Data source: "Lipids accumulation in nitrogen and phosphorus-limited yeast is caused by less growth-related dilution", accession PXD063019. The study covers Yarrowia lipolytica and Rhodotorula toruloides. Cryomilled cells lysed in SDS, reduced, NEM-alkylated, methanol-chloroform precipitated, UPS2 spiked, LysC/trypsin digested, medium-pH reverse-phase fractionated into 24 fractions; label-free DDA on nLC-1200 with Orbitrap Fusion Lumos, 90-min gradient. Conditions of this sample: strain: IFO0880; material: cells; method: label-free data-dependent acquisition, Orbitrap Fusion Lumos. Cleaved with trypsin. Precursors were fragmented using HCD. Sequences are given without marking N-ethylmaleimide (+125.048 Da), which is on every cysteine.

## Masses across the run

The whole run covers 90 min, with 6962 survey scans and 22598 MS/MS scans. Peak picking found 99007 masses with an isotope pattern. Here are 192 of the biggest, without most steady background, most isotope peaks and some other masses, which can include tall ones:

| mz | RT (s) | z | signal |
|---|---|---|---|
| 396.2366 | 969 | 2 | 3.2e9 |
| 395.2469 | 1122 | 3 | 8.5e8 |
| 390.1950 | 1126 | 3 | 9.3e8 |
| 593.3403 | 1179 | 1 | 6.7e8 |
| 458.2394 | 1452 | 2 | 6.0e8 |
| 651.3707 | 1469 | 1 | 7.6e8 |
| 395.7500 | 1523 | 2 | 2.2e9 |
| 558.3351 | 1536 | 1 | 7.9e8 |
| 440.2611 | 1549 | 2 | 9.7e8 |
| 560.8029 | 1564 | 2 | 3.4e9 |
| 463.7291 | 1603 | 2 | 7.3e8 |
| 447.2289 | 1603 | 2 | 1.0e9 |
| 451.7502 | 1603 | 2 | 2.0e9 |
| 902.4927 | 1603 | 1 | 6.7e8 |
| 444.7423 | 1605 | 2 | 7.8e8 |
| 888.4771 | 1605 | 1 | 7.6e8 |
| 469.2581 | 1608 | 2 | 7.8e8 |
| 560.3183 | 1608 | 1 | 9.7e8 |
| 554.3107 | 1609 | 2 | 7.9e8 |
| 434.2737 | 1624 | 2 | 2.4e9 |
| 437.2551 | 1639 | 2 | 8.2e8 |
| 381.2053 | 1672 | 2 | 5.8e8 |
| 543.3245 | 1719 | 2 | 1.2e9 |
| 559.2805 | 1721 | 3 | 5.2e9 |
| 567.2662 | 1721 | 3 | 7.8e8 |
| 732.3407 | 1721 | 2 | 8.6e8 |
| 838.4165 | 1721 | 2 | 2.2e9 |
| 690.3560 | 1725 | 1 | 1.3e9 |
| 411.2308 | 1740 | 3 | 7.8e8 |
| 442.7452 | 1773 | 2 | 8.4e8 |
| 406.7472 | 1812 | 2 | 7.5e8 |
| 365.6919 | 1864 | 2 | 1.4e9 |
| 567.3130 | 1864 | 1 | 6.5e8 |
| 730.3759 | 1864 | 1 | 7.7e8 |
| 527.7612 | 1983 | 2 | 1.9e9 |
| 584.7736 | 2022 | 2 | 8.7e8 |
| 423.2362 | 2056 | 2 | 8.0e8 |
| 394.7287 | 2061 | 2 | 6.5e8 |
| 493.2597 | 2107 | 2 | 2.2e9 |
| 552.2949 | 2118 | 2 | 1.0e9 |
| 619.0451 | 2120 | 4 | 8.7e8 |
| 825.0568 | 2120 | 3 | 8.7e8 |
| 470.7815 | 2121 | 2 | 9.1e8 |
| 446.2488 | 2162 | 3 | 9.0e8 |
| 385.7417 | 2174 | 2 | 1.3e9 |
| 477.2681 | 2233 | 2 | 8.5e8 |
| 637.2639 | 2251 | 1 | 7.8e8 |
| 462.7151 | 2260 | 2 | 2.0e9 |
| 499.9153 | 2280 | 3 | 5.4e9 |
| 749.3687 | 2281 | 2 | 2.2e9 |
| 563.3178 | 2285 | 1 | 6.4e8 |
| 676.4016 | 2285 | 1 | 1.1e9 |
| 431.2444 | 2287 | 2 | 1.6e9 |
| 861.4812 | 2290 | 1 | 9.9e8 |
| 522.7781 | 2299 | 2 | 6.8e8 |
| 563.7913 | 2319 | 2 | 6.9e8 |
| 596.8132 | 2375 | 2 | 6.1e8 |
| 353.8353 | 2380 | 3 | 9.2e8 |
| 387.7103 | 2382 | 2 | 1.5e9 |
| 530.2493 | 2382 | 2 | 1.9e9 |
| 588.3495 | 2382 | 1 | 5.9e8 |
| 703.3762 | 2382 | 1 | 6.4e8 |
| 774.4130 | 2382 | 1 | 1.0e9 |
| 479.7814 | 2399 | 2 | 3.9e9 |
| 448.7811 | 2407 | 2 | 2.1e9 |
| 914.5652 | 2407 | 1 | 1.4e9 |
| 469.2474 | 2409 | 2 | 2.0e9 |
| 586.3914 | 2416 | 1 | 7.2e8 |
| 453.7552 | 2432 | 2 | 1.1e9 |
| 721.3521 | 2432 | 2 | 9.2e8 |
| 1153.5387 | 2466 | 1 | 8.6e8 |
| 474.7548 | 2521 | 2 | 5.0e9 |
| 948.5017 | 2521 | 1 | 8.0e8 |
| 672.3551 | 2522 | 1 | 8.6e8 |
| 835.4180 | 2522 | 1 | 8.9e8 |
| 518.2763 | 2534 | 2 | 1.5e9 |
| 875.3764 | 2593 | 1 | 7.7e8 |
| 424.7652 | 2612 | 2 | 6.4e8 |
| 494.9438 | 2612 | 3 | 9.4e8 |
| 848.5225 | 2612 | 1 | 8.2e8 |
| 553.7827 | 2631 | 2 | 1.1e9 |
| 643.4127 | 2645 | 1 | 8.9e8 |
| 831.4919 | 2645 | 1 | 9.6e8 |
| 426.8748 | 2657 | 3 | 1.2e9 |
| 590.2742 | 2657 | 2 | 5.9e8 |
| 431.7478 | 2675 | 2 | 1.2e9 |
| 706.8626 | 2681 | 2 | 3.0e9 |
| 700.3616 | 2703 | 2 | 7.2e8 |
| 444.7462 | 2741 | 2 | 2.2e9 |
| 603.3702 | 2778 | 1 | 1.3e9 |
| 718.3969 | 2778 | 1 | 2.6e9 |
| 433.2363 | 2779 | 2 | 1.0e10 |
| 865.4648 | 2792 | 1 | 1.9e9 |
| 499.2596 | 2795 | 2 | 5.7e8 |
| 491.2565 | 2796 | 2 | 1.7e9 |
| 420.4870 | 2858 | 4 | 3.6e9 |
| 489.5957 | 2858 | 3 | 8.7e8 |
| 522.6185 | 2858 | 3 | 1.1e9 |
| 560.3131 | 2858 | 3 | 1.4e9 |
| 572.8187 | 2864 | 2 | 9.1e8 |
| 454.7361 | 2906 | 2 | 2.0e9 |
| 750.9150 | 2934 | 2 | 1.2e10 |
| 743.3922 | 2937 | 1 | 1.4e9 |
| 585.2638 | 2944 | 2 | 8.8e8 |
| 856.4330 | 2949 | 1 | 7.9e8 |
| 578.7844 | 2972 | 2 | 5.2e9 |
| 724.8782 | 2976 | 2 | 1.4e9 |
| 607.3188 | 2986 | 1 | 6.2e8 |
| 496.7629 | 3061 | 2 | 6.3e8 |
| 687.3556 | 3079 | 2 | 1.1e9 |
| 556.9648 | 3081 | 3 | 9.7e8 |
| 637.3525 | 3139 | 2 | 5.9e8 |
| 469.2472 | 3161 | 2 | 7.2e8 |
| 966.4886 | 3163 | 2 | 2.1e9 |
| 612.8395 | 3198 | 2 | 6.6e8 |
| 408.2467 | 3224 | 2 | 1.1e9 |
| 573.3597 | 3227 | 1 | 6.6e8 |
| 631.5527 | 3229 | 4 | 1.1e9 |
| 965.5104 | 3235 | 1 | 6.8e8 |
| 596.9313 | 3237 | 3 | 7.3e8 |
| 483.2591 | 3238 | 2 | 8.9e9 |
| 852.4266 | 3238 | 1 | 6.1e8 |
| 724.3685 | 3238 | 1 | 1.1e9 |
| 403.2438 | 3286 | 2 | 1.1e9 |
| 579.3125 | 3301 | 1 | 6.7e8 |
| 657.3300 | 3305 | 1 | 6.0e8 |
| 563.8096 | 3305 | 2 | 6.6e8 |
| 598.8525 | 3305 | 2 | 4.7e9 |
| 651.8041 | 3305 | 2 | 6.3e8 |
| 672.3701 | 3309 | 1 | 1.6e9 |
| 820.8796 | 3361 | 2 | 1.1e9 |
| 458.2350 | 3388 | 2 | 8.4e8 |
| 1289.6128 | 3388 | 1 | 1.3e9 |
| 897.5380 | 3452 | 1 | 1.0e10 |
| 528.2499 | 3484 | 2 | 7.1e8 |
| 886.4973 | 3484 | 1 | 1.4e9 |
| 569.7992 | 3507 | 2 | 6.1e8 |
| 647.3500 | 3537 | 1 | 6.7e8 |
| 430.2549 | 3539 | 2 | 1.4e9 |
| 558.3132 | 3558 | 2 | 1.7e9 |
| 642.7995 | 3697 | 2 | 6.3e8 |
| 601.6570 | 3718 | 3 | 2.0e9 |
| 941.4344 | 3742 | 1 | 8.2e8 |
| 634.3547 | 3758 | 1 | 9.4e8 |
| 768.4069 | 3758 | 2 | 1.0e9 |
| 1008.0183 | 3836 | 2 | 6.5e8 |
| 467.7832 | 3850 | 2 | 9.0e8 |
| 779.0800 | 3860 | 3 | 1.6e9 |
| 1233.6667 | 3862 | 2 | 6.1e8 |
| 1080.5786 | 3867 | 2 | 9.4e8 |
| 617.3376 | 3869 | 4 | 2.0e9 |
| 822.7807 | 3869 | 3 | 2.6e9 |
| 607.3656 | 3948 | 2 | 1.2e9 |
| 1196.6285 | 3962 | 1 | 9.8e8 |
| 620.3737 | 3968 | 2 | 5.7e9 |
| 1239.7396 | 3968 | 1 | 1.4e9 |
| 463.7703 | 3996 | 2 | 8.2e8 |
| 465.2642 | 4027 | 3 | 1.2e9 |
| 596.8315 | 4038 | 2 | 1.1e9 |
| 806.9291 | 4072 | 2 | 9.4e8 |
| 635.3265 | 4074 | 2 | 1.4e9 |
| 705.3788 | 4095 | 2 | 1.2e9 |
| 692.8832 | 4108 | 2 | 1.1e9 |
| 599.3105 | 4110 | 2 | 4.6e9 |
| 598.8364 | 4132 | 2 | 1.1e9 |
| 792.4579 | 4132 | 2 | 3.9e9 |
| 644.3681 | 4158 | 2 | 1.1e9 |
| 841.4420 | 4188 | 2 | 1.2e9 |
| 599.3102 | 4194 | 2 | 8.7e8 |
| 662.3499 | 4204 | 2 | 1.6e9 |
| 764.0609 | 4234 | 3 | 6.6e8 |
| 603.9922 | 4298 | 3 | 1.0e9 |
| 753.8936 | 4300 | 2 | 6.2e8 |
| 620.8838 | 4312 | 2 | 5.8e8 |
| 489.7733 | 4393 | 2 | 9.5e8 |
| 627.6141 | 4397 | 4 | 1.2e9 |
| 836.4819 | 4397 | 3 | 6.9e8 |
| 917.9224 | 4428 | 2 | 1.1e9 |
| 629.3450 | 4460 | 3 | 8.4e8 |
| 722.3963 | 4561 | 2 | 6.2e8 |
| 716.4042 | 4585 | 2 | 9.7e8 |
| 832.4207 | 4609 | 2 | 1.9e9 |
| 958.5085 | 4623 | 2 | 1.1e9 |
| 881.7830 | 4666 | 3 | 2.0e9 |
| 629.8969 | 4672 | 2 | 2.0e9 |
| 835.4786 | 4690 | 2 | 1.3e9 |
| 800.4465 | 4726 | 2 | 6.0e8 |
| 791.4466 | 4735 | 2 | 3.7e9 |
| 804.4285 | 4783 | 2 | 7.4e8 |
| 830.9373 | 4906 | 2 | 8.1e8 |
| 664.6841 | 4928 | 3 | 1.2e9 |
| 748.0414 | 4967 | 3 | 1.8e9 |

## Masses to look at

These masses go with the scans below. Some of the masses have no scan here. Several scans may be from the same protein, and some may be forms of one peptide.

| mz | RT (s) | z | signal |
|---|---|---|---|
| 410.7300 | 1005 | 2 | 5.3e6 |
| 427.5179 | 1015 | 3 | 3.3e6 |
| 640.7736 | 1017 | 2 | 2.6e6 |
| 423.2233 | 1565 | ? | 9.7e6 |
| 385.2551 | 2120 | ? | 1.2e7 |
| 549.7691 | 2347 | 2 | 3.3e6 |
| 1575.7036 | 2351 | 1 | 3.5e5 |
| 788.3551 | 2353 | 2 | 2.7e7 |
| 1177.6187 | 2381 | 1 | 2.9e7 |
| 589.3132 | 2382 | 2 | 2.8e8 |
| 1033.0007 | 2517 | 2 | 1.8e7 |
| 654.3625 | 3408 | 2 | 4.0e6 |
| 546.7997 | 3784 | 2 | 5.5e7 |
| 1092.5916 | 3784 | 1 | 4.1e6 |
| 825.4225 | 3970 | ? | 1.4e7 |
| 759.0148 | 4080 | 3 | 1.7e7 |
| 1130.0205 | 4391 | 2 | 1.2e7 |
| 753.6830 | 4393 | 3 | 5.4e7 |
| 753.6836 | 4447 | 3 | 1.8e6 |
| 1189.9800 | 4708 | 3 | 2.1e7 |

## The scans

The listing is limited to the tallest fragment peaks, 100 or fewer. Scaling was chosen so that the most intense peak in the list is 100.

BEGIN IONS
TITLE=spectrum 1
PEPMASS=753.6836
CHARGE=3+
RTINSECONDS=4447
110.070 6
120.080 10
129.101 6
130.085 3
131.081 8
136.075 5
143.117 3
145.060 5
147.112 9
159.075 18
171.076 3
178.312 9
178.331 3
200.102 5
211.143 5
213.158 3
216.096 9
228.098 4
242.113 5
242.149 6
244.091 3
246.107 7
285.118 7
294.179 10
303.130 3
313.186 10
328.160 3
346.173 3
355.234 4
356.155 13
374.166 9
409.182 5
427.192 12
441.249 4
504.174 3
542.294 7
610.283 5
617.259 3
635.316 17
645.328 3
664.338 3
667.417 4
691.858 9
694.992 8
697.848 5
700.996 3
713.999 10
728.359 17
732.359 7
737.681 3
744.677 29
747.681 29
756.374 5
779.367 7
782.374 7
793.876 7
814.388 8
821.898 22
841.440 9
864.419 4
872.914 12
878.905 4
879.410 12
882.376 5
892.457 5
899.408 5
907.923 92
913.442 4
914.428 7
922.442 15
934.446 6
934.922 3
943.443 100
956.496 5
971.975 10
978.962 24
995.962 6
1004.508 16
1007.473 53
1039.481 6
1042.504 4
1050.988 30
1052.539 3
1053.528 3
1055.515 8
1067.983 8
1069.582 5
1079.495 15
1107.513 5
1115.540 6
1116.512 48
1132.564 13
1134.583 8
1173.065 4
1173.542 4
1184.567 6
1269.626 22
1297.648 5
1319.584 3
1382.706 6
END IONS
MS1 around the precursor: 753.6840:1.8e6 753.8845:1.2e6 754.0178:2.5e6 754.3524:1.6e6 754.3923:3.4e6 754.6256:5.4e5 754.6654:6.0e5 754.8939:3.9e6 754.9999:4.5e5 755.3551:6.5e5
Identified fragments:
  110.070 Imm-H
  120.080 Imm-F
  129.101 y1-H2O
  130.085 y1-NH3
  131.081 a2
  136.075 Imm-Y
  145.060 int(GS)
  147.112 y1
  159.075 b2
  200.102 int(GAA)
  216.096 int(SGA)
  228.098 b3-H2O
  244.091 int(AGD)
  246.107 b3
  285.118 b4-H2O
  294.179 y2
  303.130 b4
  346.173 a5
  356.155 b5-H2O
  374.166 b5
  427.192 b6-H2O
  441.249 y3
  542.294 y4
  617.259 b8
  635.316 y10(2+)
  691.858 y11(2+)
  700.996 y19(3+)
  728.359 y6
  747.681 prec-H2O(3+)
  756.374 y12(2+)
  821.898 y13(2+)
  841.440 y7
  879.410 y14(2+)
  899.408 y15-NH3(2+)
  907.923 y15(2+)
  934.446 y16-H2O(2+)
  934.922 y16-NH3(2+)
  943.443 y16(2+)
  978.962 y17(2+)
  1004.508 y8
  1007.473 y18(2+)
  1050.988 y19(2+)
  1079.495 y20(2+)
  1115.540 y9-NH3
  1132.564 y9
  1269.626 y10
  1382.706 y11
Shortlist:
* TGSGAAGDMEIHQYLGETFFK (confidence 99%)

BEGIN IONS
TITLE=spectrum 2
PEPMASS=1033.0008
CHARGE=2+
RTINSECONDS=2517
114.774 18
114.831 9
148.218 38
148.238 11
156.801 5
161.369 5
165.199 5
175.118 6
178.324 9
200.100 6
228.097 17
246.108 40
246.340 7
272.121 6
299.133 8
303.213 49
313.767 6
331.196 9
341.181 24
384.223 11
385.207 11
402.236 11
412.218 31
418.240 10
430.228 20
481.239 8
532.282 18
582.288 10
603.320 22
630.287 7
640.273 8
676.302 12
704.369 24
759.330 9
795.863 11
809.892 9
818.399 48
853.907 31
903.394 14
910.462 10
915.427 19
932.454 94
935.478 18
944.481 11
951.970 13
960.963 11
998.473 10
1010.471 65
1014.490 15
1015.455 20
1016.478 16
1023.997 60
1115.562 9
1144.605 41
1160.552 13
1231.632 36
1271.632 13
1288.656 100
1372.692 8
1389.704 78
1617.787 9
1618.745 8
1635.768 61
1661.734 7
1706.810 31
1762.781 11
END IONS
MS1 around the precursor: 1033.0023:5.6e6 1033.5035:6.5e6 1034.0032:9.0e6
Identified fragments: no ion series assigned
Shortlist: unassigned

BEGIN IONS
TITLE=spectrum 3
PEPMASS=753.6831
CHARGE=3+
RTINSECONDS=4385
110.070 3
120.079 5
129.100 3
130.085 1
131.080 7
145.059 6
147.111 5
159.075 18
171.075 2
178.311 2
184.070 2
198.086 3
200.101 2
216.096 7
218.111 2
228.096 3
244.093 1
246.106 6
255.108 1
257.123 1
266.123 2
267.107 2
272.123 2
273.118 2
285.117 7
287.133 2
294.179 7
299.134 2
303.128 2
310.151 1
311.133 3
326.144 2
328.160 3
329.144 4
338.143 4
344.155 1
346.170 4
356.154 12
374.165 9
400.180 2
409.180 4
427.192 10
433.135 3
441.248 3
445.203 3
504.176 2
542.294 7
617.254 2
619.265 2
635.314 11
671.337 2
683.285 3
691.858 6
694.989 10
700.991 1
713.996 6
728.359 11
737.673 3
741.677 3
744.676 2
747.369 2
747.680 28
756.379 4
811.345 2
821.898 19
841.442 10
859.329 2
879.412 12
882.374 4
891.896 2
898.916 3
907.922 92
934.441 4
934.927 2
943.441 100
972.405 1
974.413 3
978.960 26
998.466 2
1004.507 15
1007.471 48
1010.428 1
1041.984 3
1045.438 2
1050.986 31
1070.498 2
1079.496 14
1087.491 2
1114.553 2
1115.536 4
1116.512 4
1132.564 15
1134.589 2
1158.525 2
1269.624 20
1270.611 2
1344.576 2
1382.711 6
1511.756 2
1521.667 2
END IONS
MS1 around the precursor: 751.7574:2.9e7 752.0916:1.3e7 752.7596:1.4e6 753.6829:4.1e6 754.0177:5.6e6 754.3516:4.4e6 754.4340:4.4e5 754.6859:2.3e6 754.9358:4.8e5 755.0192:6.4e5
Same precursor as scan 1. Recurring here: scan 1's y14(2+), y15(2+), y16(2+), y17(2+), y18(2+), y19(2+), y19(3+) and y20(2+).
Identified fragments:
  110.070 Imm-H
  120.079 Imm-F
  129.100 y1-H2O
  130.085 y1-NH3
  131.080 a2
  145.059 int(GS)
  147.111 y1
  159.075 b2
  198.086 int(SGA-H2O)
  200.101 int(GAA)
  216.096 int(SGA)
  218.111 a3
  228.096 b3-H2O
  244.093 int(AGD)
  246.106 b3
  257.123 int(GAAG)
  266.123 int(HQ)
  273.118 int(GSGA)
  285.117 b4-H2O
  287.133 int(SGAA)
  294.179 y2
  303.128 b4
  346.170 a5
  356.154 b5-H2O
  374.165 b5
  427.192 b6-H2O
  433.135 int(GDME)
  441.248 y3
  445.203 b6
  542.294 y4
  617.254 b8
  619.265 b13-H2O(2+)
  635.314 y10(2+)
  671.337 y5
  691.858 y11(2+)
  700.991 y19(3+)
  728.359 y6
  747.369 y12-H2O(2+)
  747.680 prec-H2O(3+)
  756.379 y12(2+)
  821.898 y13(2+)
  841.442 y7
  859.329 b10-H2O
  879.412 y14(2+)
  898.916 y15-H2O(2+)
  907.922 y15(2+)
  934.441 y16-H2O(2+)
  934.927 y16-NH3(2+)
  943.441 y16(2+)
  972.405 b11-H2O
  978.960 y17(2+)
  998.466 y18-H2O(2+)
  1004.507 y8
  1007.471 y18(2+)
  1041.984 y19-H2O(2+)
  1050.986 y19(2+)
  1070.498 y20-H2O(2+)
  1079.496 y20(2+)
  1114.553 y9-H2O
  1115.536 y9-NH3
  1132.564 y9
  1269.624 y10
  1382.711 y11
  1511.756 y12
Shortlist:
* TGSGAAGDMEIHQYLGETFFK (confidence 99%)

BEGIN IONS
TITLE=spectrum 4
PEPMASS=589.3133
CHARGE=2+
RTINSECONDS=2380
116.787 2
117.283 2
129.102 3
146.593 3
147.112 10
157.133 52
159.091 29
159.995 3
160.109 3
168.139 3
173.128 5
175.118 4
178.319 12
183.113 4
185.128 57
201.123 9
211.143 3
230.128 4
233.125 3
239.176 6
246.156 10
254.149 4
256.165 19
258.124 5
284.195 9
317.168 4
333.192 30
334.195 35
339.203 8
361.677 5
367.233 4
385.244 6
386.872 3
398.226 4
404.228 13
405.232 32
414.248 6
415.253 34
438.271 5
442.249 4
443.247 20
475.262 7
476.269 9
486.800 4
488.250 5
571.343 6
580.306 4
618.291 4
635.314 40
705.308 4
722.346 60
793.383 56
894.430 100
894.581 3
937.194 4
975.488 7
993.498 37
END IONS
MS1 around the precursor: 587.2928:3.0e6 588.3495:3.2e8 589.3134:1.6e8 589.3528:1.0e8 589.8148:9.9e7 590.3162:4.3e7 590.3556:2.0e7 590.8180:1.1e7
Identified fragments:
  157.133 a2
  173.128 int(VT-CO)
  175.118 y1
  183.113 int(VT-H2O)
  185.128 b2
  201.123 int(VT)
  246.156 y2
  284.195 b3
  361.677 y6(2+)
  367.233 b4-H2O
  385.244 b4
  438.271 b5-H2O
  488.250 y9-H2O(2+)
  580.306 prec-H2O(2+)
  618.291 y5-NH3
  635.314 y5
  722.346 y6
  793.383 y7
  894.430 y8
  975.488 y9-H2O
  993.498 y9
Shortlist:
* ALVTASPYEAR (confidence 99%)

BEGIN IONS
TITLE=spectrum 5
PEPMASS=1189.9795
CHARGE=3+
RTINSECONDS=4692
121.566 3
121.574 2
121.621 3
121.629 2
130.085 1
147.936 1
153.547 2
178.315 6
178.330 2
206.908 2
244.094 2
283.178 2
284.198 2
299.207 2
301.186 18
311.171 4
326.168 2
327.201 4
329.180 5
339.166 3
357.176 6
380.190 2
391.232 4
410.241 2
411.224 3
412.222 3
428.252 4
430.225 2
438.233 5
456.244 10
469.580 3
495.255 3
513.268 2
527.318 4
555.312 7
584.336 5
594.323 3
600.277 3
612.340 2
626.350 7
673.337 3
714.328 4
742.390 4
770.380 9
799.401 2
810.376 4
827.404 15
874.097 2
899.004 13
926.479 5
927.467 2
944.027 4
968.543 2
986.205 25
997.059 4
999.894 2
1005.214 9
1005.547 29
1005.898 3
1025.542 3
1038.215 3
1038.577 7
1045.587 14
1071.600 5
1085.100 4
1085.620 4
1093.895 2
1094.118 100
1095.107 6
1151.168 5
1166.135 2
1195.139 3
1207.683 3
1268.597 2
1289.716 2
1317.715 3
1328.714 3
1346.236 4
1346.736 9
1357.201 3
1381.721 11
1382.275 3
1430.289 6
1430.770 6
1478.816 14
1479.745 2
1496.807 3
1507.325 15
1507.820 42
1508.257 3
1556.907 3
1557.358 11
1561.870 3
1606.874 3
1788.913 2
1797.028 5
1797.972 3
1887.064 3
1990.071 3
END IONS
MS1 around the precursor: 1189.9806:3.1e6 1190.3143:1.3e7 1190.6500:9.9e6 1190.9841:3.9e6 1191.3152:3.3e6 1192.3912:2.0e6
Identified fragments:
  130.085 y1-NH3
  244.094 b3
  283.178 y3-H2O
  301.186 y3
  326.168 int(PVE)
  327.201 int(GGIV)
  329.180 a4
  339.166 b4-H2O
  357.176 b4
  380.190 int(PPAGG)
  391.232 int(PPPV)
  412.222 y4-H2O
  428.252 a5
  430.225 y4
  438.233 b5-H2O
  456.244 b5
  527.318 a6
  555.312 b6
  584.336 a7
  594.323 b7-H2O
  612.340 b7
  626.350 y6
  899.004 y19(2+)
  997.059 y21(2+)
  1045.587 y22(2+)
  1085.100 y23-H2O(2+)
  1085.620 y23-NH3(2+)
  1094.118 y23(2+)
  1207.683 y25(2+)
  1317.715 y27(2+)
  1346.236 y28(2+)
  1346.736 y28(2+) 13C
  1381.721 b15
  1430.289 y30(2+)
  1478.816 y31(2+)
  1507.325 y32(2+)
  1507.820 y32(2+) 13C
  1797.028 y19
Shortlist:
* EGGIVVGPPAGGYNIPPPVPGATGPRPLPAGVPVEPGK (confidence 90%)

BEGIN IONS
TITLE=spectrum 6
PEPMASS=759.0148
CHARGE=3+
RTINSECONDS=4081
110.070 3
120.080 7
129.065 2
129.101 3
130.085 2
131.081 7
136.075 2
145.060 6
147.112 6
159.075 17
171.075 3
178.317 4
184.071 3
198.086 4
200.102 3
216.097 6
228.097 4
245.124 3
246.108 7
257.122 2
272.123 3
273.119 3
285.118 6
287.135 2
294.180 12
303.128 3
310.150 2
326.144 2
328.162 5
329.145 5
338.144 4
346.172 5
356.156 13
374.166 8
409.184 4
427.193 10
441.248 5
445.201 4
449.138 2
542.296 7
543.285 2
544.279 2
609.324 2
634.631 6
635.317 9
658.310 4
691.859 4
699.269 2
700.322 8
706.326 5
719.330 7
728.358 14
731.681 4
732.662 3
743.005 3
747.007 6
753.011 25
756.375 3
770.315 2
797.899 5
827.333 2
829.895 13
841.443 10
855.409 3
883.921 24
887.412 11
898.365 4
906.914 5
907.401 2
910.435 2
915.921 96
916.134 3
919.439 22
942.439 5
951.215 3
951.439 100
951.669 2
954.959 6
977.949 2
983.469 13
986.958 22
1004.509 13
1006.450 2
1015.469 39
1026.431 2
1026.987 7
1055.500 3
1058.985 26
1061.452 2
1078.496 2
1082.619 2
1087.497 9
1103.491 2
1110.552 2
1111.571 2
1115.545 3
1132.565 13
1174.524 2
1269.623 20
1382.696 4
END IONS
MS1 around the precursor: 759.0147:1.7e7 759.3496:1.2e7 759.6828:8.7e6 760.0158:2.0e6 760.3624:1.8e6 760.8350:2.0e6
Compared with scan 1, this peptide measures about 15.99 Da heavier. Recurring here: that scan's y7, y8, y9, y10, y10(2+), y11, y11(2+) and y12(2+). Moved by the same mass, divided by the ion's charge: that scan's y13(2+) to 829.895, y14(2+) to 887.412, y15(2+) to 915.921, y16(2+) to 951.439, y17(2+) to 986.958.
Identified fragments:
  110.070 Imm-H
  120.080 Imm-F
  129.065 int(GA)
  129.101 y1-H2O
  130.085 y1-NH3
  131.081 a2
  136.075 Imm-Y
  145.060 int(GS)
  147.112 y1
  159.075 b2
  198.086 int(SGA-H2O)
  200.102 int(GAA)
  216.097 int(SGA)
  228.097 b3-H2O
  246.108 b3
  257.122 int(GAAG)
  273.119 int(GSGA)
  285.118 b4-H2O
  287.135 int(SGAA)
  294.180 y2
  303.128 b4
  346.172 a5
  356.156 b5-H2O
  374.166 b5
  427.193 b6-H2O
  441.248 y3
  445.201 b6
  542.296 y4
  635.317 y10(2+)
  691.859 y11(2+)
  706.326 y19(3+)
  728.358 y6
  753.011 prec-H2O(3+)
  756.375 y12(2+)
  797.899 y13-CH4SO(2+)
  829.895 y13(2+)
  841.443 y7
  855.409 y14-CH4SO(2+)
  883.921 y15-CH4SO(2+)
  887.412 y14(2+)
  906.914 y15-H2O(2+)
  907.401 y15-NH3(2+)
  915.921 y15(2+)
  919.439 y16-CH4SO(2+)
  942.439 y16-H2O(2+)
  951.439 y16(2+)
  954.959 y17-CH4SO(2+)
  977.949 y17-H2O(2+)
  983.469 y18-CH4SO(2+)
  986.958 y17(2+)
  1004.509 y8
  1015.469 y18(2+)
  1026.987 y19-CH4SO(2+)
  1055.500 y20-CH4SO(2+)
  1058.985 y19(2+)
  1078.496 y20-H2O(2+)
  1087.497 y20(2+)
  1115.545 y9-NH3
  1132.565 y9
  1269.623 y10
  1382.696 y11
Shortlist:
* TGSGAAGDM(+15.99)EIHQYLGETFFK (confidence 99%)

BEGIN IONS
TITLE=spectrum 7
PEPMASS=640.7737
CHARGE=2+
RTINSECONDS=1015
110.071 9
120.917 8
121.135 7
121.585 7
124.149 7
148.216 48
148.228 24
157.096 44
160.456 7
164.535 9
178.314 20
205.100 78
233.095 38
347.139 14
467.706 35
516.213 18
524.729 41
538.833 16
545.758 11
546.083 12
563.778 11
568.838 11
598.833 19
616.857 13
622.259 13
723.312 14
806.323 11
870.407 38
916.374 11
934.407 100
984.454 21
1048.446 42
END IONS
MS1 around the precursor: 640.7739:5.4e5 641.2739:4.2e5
Identified fragments:
  110.071 Imm-H
  205.100 a2
  233.095 b2
  347.139 b3
  467.706 y7(2+)
  516.213 y8-NH3(2+)
  524.729 y8(2+)
  723.312 y5
  870.407 y7-CH4SO
  934.407 y7
  984.454 y8-CH4SO
  1048.446 y8
Shortlist:
* TMNPNYM(+15.99)EHK (confidence 90%)

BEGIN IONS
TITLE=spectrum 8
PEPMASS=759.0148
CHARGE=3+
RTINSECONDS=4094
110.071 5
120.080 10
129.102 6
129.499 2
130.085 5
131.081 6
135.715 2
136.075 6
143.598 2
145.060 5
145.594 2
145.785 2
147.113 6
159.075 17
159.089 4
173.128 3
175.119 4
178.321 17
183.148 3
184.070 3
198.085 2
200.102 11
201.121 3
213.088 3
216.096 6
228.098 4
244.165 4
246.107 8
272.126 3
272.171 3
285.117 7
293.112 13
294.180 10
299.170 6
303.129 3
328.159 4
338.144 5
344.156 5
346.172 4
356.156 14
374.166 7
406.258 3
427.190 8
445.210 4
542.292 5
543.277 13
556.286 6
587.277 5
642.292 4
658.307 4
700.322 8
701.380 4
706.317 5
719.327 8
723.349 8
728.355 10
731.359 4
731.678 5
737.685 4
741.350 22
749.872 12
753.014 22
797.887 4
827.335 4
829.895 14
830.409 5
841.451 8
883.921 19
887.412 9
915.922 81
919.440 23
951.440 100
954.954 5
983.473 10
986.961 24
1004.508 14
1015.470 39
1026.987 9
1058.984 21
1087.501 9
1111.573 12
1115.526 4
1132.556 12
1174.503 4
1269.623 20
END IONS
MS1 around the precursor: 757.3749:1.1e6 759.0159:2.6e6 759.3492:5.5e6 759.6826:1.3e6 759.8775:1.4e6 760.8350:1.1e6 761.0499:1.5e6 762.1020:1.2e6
Same precursor as scan 6 and at about the same time. Recurring here: that scan's y13(2+), y14(2+), y15(2+), y16(2+), y17(2+), y18(2+), y19(2+) and y20(2+).
Identified fragments:
  110.071 Imm-H
  120.080 Imm-F
  129.102 y1-H2O
  130.085 y1-NH3
  131.081 a2
  136.075 Imm-Y
  145.060 int(GS)
  147.113 y1
  159.075 b2
  198.085 int(SGA-H2O)
  200.102 int(GAA)
  216.096 int(SGA)
  228.098 b3-H2O
  246.107 b3
  285.117 b4-H2O
  294.180 y2
  303.129 b4
  346.172 a5
  356.156 b5-H2O
  374.166 b5
  427.190 b6-H2O
  445.210 b6
  542.292 y4
  728.355 y6
  737.685 prec-CH4SO(3+)
  753.014 prec-H2O(3+)
  829.895 y13(2+)
  841.451 y7
  883.921 y15-CH4SO(2+)
  887.412 y14(2+)
  915.922 y15(2+)
  919.440 y16-CH4SO(2+)
  951.440 y16(2+)
  954.954 y17-CH4SO(2+)
  983.473 y18-CH4SO(2+)
  986.961 y17(2+)
  1004.508 y8
  1015.470 y18(2+)
  1026.987 y19-CH4SO(2+)
  1058.984 y19(2+)
  1087.501 y20(2+)
  1115.526 y9-NH3
  1132.556 y9
  1269.623 y10
Shortlist:
* TGSGAAGDM(+15.99)EIHQYLGETFFK (confidence 99%)

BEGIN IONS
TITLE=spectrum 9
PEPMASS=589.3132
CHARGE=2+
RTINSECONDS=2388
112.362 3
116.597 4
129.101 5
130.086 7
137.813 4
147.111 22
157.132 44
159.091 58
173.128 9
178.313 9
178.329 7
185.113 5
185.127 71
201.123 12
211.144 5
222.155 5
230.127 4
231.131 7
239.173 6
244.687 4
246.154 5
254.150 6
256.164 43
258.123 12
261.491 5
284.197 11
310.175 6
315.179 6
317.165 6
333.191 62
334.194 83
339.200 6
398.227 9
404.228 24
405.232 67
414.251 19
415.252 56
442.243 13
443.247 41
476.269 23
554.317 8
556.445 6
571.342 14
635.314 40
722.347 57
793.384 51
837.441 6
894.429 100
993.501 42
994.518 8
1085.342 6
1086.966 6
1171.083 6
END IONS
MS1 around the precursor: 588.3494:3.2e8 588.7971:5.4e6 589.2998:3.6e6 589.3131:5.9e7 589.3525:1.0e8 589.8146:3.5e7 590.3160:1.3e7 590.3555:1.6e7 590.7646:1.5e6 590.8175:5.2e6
The same precursor as scan 4 and at about the same time. Shared peaks include scan 4's b2, b3, y2, y5, y6, y7, y8 and y9.
Identified fragments:
  157.132 a2
  185.127 b2
  246.154 y2
  284.197 b3
  635.314 y5
  722.347 y6
  793.384 y7
  894.429 y8
  993.501 y9
Shortlist:
* ALVTASPYEAR (confidence 99%)

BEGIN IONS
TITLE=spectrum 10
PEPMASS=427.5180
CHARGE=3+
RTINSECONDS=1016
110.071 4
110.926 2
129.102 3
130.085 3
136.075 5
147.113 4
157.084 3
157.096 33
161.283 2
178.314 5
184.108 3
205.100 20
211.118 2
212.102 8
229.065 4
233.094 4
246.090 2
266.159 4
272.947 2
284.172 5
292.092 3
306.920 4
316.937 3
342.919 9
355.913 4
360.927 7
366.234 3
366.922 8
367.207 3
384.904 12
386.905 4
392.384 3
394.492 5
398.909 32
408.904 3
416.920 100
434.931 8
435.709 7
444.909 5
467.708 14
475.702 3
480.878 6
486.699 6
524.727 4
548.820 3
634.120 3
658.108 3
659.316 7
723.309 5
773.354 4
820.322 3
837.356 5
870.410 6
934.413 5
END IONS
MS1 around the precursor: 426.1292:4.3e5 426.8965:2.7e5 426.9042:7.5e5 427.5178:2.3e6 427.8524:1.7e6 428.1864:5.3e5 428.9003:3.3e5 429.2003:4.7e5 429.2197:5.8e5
Same neutral mass as scan 7, in a different charge state and at about the same time. Shared peaks include scan 7's b2, y5, y7, y7(2+) and y8(2+).
Identified fragments:
  110.071 Imm-H
  129.102 y1-H2O
  130.085 y1-NH3
  136.075 Imm-Y
  147.113 y1
  205.100 a2
  233.094 b2
  266.159 y2-H2O
  284.172 y2
  435.709 y7-CH4SO(2+)
  467.708 y7(2+)
  524.727 y8(2+)
  659.316 y5-CH4SO
  723.309 y5
  773.354 y6-CH4SO
  820.322 y6-NH3
  837.356 y6
  870.410 y7-CH4SO
  934.413 y7
Shortlist:
* TMNPNYM(+15.99)EHK (confidence 99%)

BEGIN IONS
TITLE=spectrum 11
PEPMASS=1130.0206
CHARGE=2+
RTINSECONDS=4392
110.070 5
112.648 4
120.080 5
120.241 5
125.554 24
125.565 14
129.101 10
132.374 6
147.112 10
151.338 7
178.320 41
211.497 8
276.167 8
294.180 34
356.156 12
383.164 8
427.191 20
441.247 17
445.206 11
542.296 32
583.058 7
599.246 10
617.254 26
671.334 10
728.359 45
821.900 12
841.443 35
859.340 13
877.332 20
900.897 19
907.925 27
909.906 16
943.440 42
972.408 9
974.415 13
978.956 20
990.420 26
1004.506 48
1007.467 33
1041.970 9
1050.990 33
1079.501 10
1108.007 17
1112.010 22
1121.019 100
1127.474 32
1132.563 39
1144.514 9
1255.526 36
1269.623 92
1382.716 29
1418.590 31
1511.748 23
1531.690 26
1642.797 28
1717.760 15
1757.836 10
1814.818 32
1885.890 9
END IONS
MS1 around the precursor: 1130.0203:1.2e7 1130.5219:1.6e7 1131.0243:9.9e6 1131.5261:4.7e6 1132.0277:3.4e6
Same neutral mass as scan 3, in a different charge state and at about the same time. Shared peaks include scan 3's y12, y13(2+), y15(2+), y16(2+), y17(2+), y18(2+), y19(2+) and y20(2+).
Identified fragments:
  110.070 Imm-H
  120.080 Imm-F
  129.101 y1-H2O
  147.112 y1
  294.180 y2
  356.156 b5-H2O
  427.191 b6-H2O
  441.247 y3
  445.206 b6
  542.296 y4
  599.246 b8-H2O
  617.254 b8
  671.334 y5
  728.359 y6
  821.900 y13(2+)
  841.443 y7
  859.340 b10-H2O
  877.332 b10
  900.897 b18-H2O(2+)
  907.925 y15(2+)
  909.906 b18(2+)
  943.440 y16(2+)
  972.408 b11-H2O
  974.415 b19-H2O(2+)
  978.956 y17(2+)
  990.420 b11
  1004.506 y8
  1007.467 y18(2+)
  1041.970 y19-H2O(2+)
  1050.990 y19(2+)
  1079.501 y20(2+)
  1121.019 prec-H2O(2+)
  1127.474 b12
  1132.563 y9
  1255.526 b13
  1269.623 y10
  1382.716 y11
  1418.590 b14
  1511.748 y12
  1531.690 b15
  1642.797 y13
  1717.760 b17
  1757.836 y14
  1814.818 y15
  1885.890 y16
Shortlist:
* TGSGAAGDMEIHQYLGETFFK (confidence 99%)

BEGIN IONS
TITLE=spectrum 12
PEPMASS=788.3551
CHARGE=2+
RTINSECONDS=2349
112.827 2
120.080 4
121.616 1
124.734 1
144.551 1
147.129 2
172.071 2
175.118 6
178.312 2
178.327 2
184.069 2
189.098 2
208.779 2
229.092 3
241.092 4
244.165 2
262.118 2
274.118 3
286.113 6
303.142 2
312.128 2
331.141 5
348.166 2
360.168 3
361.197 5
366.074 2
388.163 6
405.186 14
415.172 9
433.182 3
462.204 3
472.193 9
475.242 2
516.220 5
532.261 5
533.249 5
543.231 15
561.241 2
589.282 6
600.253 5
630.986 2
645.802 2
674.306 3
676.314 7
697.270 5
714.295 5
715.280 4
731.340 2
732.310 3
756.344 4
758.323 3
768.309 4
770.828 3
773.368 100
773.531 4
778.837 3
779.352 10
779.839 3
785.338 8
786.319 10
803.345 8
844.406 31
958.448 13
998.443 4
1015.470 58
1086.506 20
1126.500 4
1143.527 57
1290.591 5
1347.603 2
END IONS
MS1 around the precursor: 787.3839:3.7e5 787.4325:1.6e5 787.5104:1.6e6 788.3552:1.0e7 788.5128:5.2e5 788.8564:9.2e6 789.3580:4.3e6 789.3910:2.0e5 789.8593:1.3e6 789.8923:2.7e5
Identified fragments:
  120.080 Imm-F
  172.071 b3
  175.118 y1
  229.092 b4
  262.118 int(GGF)
  286.113 b5
  361.197 y2
  405.186 a6
  415.172 b6-H2O
  433.182 b6
  472.193 b7-H2O
  475.242 y3
  532.261 y4
  533.249 a8
  543.231 b8-H2O
  561.241 b8
  589.282 y5
  600.253 b9-H2O
  645.802 y13(2+)
  674.306 y14(2+)
  676.314 y6
  714.295 b10-H2O
  715.280 b10-NH3
  731.340 y16(2+)
  732.310 b10
  756.344 y7-NH3
  773.368 y7
  779.352 prec-H2O(2+)
  779.839 prec-NH3(2+)
  785.338 b11-H2O
  786.319 b11-NH3
  803.345 b11
  844.406 y8
  958.448 y9
  998.443 y10-NH3
  1015.470 y10
  1086.506 y11
  1126.500 y12-NH3
  1143.527 y12
  1290.591 y13
  1347.603 y14
Shortlist:
* GGGGGFGAGNAPSGGNWR (confidence 99%)

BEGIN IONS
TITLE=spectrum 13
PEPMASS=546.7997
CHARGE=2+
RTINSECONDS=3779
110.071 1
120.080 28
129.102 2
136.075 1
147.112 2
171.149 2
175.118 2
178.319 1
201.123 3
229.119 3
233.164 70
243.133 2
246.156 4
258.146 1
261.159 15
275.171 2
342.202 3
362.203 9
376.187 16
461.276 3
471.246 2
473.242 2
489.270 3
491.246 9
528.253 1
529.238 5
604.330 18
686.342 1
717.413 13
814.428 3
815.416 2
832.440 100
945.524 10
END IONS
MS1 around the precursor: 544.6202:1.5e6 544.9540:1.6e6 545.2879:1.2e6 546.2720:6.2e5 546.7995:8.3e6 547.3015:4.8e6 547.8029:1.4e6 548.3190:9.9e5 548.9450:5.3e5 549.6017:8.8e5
Identified fragments:
  120.080 Imm-F
  129.102 y1-H2O
  147.112 y1
  201.123 int(ID-CO)
  229.119 int(ID)
  233.164 a2
  243.133 int(LE)
  258.146 y2-NH3
  261.159 b2
  275.171 y2
  342.202 int(IDI)
  362.203 y3
  376.187 b3
  461.276 a4
  471.246 int(DILE)
  489.270 b4
  491.246 y4
  604.330 y5
  717.413 y6
  814.428 y7-H2O
  815.416 y7-NH3
  832.440 y7
  945.524 y8
Shortlist:
* FIDILESQK (confidence 99%)

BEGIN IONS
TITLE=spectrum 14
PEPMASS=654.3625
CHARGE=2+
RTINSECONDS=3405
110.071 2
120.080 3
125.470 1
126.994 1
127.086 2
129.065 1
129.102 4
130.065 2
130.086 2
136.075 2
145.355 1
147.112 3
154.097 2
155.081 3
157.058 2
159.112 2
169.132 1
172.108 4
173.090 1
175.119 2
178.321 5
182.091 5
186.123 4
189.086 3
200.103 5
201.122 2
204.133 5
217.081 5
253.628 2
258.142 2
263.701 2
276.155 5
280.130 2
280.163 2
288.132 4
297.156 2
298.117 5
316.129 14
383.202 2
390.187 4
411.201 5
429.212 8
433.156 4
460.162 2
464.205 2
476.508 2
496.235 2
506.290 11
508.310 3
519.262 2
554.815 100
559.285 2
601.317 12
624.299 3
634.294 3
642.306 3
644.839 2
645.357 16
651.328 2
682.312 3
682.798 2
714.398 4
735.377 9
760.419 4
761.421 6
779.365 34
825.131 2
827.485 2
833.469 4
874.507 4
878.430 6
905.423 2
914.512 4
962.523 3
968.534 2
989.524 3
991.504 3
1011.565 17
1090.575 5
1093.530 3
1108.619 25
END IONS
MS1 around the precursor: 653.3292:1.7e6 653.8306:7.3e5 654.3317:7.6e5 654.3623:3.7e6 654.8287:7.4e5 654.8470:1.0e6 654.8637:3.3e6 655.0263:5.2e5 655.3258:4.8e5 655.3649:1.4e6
Identified fragments:
  129.102 y1-H2O
  130.086 y1-NH3
  147.112 y1
  172.108 a2
  182.091 b2-H2O
  200.103 b2
  201.122 int(SL)
  258.142 y2-H2O
  276.155 y2
  280.130 b3-NH3
  297.156 b3
  464.205 b5-NH3
  506.290 y9(2+)
  508.310 int(PPSLL)
  554.815 y10(2+)
  601.317 y5
  645.357 prec-H2O(2+)
  714.398 y6
  827.485 y7
  914.512 y8
  1011.565 y9
  1108.619 y10
Shortlist:
* QAPPSLLPVEEK (confidence 99%)

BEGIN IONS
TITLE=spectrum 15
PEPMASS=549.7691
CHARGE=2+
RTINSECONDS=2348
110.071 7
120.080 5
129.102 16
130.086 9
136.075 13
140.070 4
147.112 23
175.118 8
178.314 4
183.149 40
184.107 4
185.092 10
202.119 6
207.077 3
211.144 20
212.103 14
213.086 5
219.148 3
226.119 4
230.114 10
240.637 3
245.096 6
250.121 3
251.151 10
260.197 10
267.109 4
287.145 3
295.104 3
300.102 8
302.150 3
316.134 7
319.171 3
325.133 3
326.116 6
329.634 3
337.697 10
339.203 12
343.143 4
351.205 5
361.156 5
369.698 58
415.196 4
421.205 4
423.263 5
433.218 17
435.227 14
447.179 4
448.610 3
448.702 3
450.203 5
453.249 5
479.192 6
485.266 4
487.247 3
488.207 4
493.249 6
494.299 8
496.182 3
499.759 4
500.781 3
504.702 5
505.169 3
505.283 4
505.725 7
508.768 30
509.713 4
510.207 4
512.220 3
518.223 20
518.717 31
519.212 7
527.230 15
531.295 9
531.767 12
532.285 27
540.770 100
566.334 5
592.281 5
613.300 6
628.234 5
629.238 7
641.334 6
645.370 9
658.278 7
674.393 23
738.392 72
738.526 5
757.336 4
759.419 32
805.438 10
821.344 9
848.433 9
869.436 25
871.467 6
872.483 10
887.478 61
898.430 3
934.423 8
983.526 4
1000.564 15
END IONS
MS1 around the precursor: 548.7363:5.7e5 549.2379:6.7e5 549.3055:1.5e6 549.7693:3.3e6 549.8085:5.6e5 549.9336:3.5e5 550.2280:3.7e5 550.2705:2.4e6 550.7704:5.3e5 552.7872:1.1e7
Identified fragments:
  129.102 y1-H2O
  130.086 y1-NH3
  136.075 Imm-Y
  147.112 y1
  202.119 a2
  212.103 b2-H2O
  213.086 b2-NH3
  230.114 b2
  260.197 y2
  316.134 int(PM(+15.99)A)
  337.697 y6-CH4SO(2+)
  343.143 b3-H2O
  361.156 b3
  369.698 y6(2+)
  423.263 y3
  494.299 y4
  540.770 prec-H2O(2+)
  592.281 int(PM(+15.99)AYI)
  641.334 y5
  658.278 b6-H2O
  674.393 y6-CH4SO
  738.392 y6
  821.344 b7-H2O
  869.436 y7
  934.423 b8-H2O
Shortlist:
* QTMPM(+15.99)AYIK (confidence 99%)

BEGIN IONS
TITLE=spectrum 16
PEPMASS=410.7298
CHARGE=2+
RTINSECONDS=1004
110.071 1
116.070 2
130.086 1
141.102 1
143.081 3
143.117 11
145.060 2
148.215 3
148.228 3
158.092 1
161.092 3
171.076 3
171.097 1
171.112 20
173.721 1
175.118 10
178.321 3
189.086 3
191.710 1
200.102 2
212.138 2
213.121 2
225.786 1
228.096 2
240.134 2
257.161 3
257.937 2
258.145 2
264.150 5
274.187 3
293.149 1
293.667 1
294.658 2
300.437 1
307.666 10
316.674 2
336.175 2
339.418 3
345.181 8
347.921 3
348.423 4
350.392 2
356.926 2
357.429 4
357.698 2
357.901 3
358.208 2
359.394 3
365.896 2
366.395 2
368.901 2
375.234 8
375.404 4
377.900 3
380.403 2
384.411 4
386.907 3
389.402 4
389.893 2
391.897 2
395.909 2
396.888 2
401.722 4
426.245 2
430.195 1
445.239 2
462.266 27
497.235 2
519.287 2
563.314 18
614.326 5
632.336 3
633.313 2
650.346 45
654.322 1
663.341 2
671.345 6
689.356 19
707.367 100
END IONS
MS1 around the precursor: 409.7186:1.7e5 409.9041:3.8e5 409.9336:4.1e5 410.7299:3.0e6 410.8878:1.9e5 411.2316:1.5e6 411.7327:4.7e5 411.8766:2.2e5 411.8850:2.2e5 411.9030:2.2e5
Identified fragments:
  143.117 a2
  145.060 int(GS)
  158.092 y1-NH3
  161.092 int(ST-CO)
  171.076 int(ST-H2O)
  171.112 b2
  175.118 y1
  189.086 int(ST)
  240.134 b3-H2O
  257.161 y2-NH3
  258.145 b3
  274.187 y2
  316.674 y6-H2O(2+)
  345.181 y7-H2O(2+)
  358.208 y3-NH3
  375.234 y3
  401.722 prec-H2O(2+)
  445.239 y4-NH3
  462.266 y4
  563.314 y5
  632.336 y6-H2O
  633.313 y6-NH3
  650.346 y6
  689.356 y7-H2O
  707.367 y7
Shortlist:
* LGSTSTVR (confidence 99%)

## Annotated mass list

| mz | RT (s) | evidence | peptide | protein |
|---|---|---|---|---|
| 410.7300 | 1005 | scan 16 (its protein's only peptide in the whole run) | LGSTSTVR | Fcf2 pre-rRNA processing-domain containing protein (A0A2S9ZXI1) (rests on one peptide) |
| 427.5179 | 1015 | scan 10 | TMNPNYM(+15.99)EHK | BY PROTMAP: gi|472586288|gb|EMS23816.1| glycogen synthase kinase 3 beta [Rhodosporidium toruloides NP11] (A0A0K3CNT7) |
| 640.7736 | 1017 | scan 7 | TMNPNYM(+15.99)EHK | BY PROTMAP: gi|472586288|gb|EMS23816.1| glycogen synthase kinase 3 beta [Rhodosporidium toruloides NP11] (A0A0K3CNT7) |
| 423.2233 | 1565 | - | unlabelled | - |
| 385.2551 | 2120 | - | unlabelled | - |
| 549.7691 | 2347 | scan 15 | QTMPM(+15.99)AYIK | BY PROTMAP: gi|472586288|gb|EMS23816.1| glycogen synthase kinase 3 beta [Rhodosporidium toruloides NP11] (A0A0K3CNT7) |
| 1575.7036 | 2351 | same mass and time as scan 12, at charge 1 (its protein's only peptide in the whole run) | GGGGGFGAGNAPSGGNWR | P-loop containing nucleoside triphosphate hydrolase protein (A0A2S9ZYU4) (rests on one peptide) |
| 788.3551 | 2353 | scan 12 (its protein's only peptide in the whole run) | GGGGGFGAGNAPSGGNWR | P-loop containing nucleoside triphosphate hydrolase protein (A0A2S9ZYU4) (rests on one peptide) |
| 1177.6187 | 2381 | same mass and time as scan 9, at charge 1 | ALVTASPYEAR | BY PROTMAP: gi|472588227|gb|EMS25699.1| cleavage stimulation factor subunit 2 [Rhodosporidium toruloides NP11] gi|647396013|emb|CDR38030.1| RHTO0S03e02080g1_1 [Rhodosporidium toruloides] (A0A0K3CFB7) |
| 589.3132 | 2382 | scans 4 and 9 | ALVTASPYEAR | BY PROTMAP: gi|472588227|gb|EMS25699.1| cleavage stimulation factor subunit 2 [Rhodosporidium toruloides NP11] gi|647396013|emb|CDR38030.1| RHTO0S03e02080g1_1 [Rhodosporidium toruloides] (A0A0K3CFB7) |
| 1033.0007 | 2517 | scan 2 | unlabelled | - |
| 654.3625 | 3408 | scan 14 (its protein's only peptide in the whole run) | QAPPSLLPVEEK | FGENESH: predicted gene_11.49 protein (A0A0K3CLW1) (rests on one peptide) |
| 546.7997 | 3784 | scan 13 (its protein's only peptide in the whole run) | FIDILESQK | DNA-directed RNA polymerases I, II, and III subunit RPABC1 (A0A061BDI0) (rests on one peptide) |
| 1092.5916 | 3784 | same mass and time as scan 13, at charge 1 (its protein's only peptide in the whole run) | FIDILESQK | DNA-directed RNA polymerases I, II, and III subunit RPABC1 (A0A061BDI0) (rests on one peptide) |
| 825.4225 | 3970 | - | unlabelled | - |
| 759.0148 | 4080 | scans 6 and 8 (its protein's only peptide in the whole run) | TGSGAAGDM(+15.99)EIHQYLGETFFK | Cytoplasmic protein (A0A0K3CR56) (rests on one peptide) |
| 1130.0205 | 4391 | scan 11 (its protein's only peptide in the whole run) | TGSGAAGDMEIHQYLGETFFK | Cytoplasmic protein (A0A0K3CR56) (rests on one peptide) |
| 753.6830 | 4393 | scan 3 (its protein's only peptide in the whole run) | TGSGAAGDMEIHQYLGETFFK | Cytoplasmic protein (A0A0K3CR56) (rests on one peptide) |
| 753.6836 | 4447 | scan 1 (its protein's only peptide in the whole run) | TGSGAAGDMEIHQYLGETFFK | Cytoplasmic protein (A0A0K3CR56) (rests on one peptide) |
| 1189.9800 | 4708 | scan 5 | EGGIVVGPPAGGYNIPPPVPGATGPRPLPAGVPVEPGK | BY PROTMAP: gi|472588227|gb|EMS25699.1| cleavage stimulation factor subunit 2 [Rhodosporidium toruloides NP11] gi|647396013|emb|CDR38030.1| RHTO0S03e02080g1_1 [Rhodosporidium toruloides] (A0A0K3CFB7) |

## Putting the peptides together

- Scans 4, 5 and 9: 2 peptides of BY PROTMAP: gi|472588227|gb|EMS25699.1| cleavage stimulation factor subunit 2 [Rhodosporidium toruloides NP11] gi|647396013|emb|CDR38030.1| RHTO0S03e02080g1_1 [Rhodosporidium toruloides] (FGENESH: predicted gene_8.115, A0A0K3CFB7). These scans cover residues 162-199 and 226-236 of its 434 residues.
- Scans 7, 10 and 15: 2 peptides of BY PROTMAP: gi|472586288|gb|EMS23816.1| glycogen synthase kinase 3 beta [Rhodosporidium toruloides NP11] (FGENESH: predicted gene_12.171, A0A0K3CNT7). These scans cover residues 266-274 and 398-407 of its 524 residues.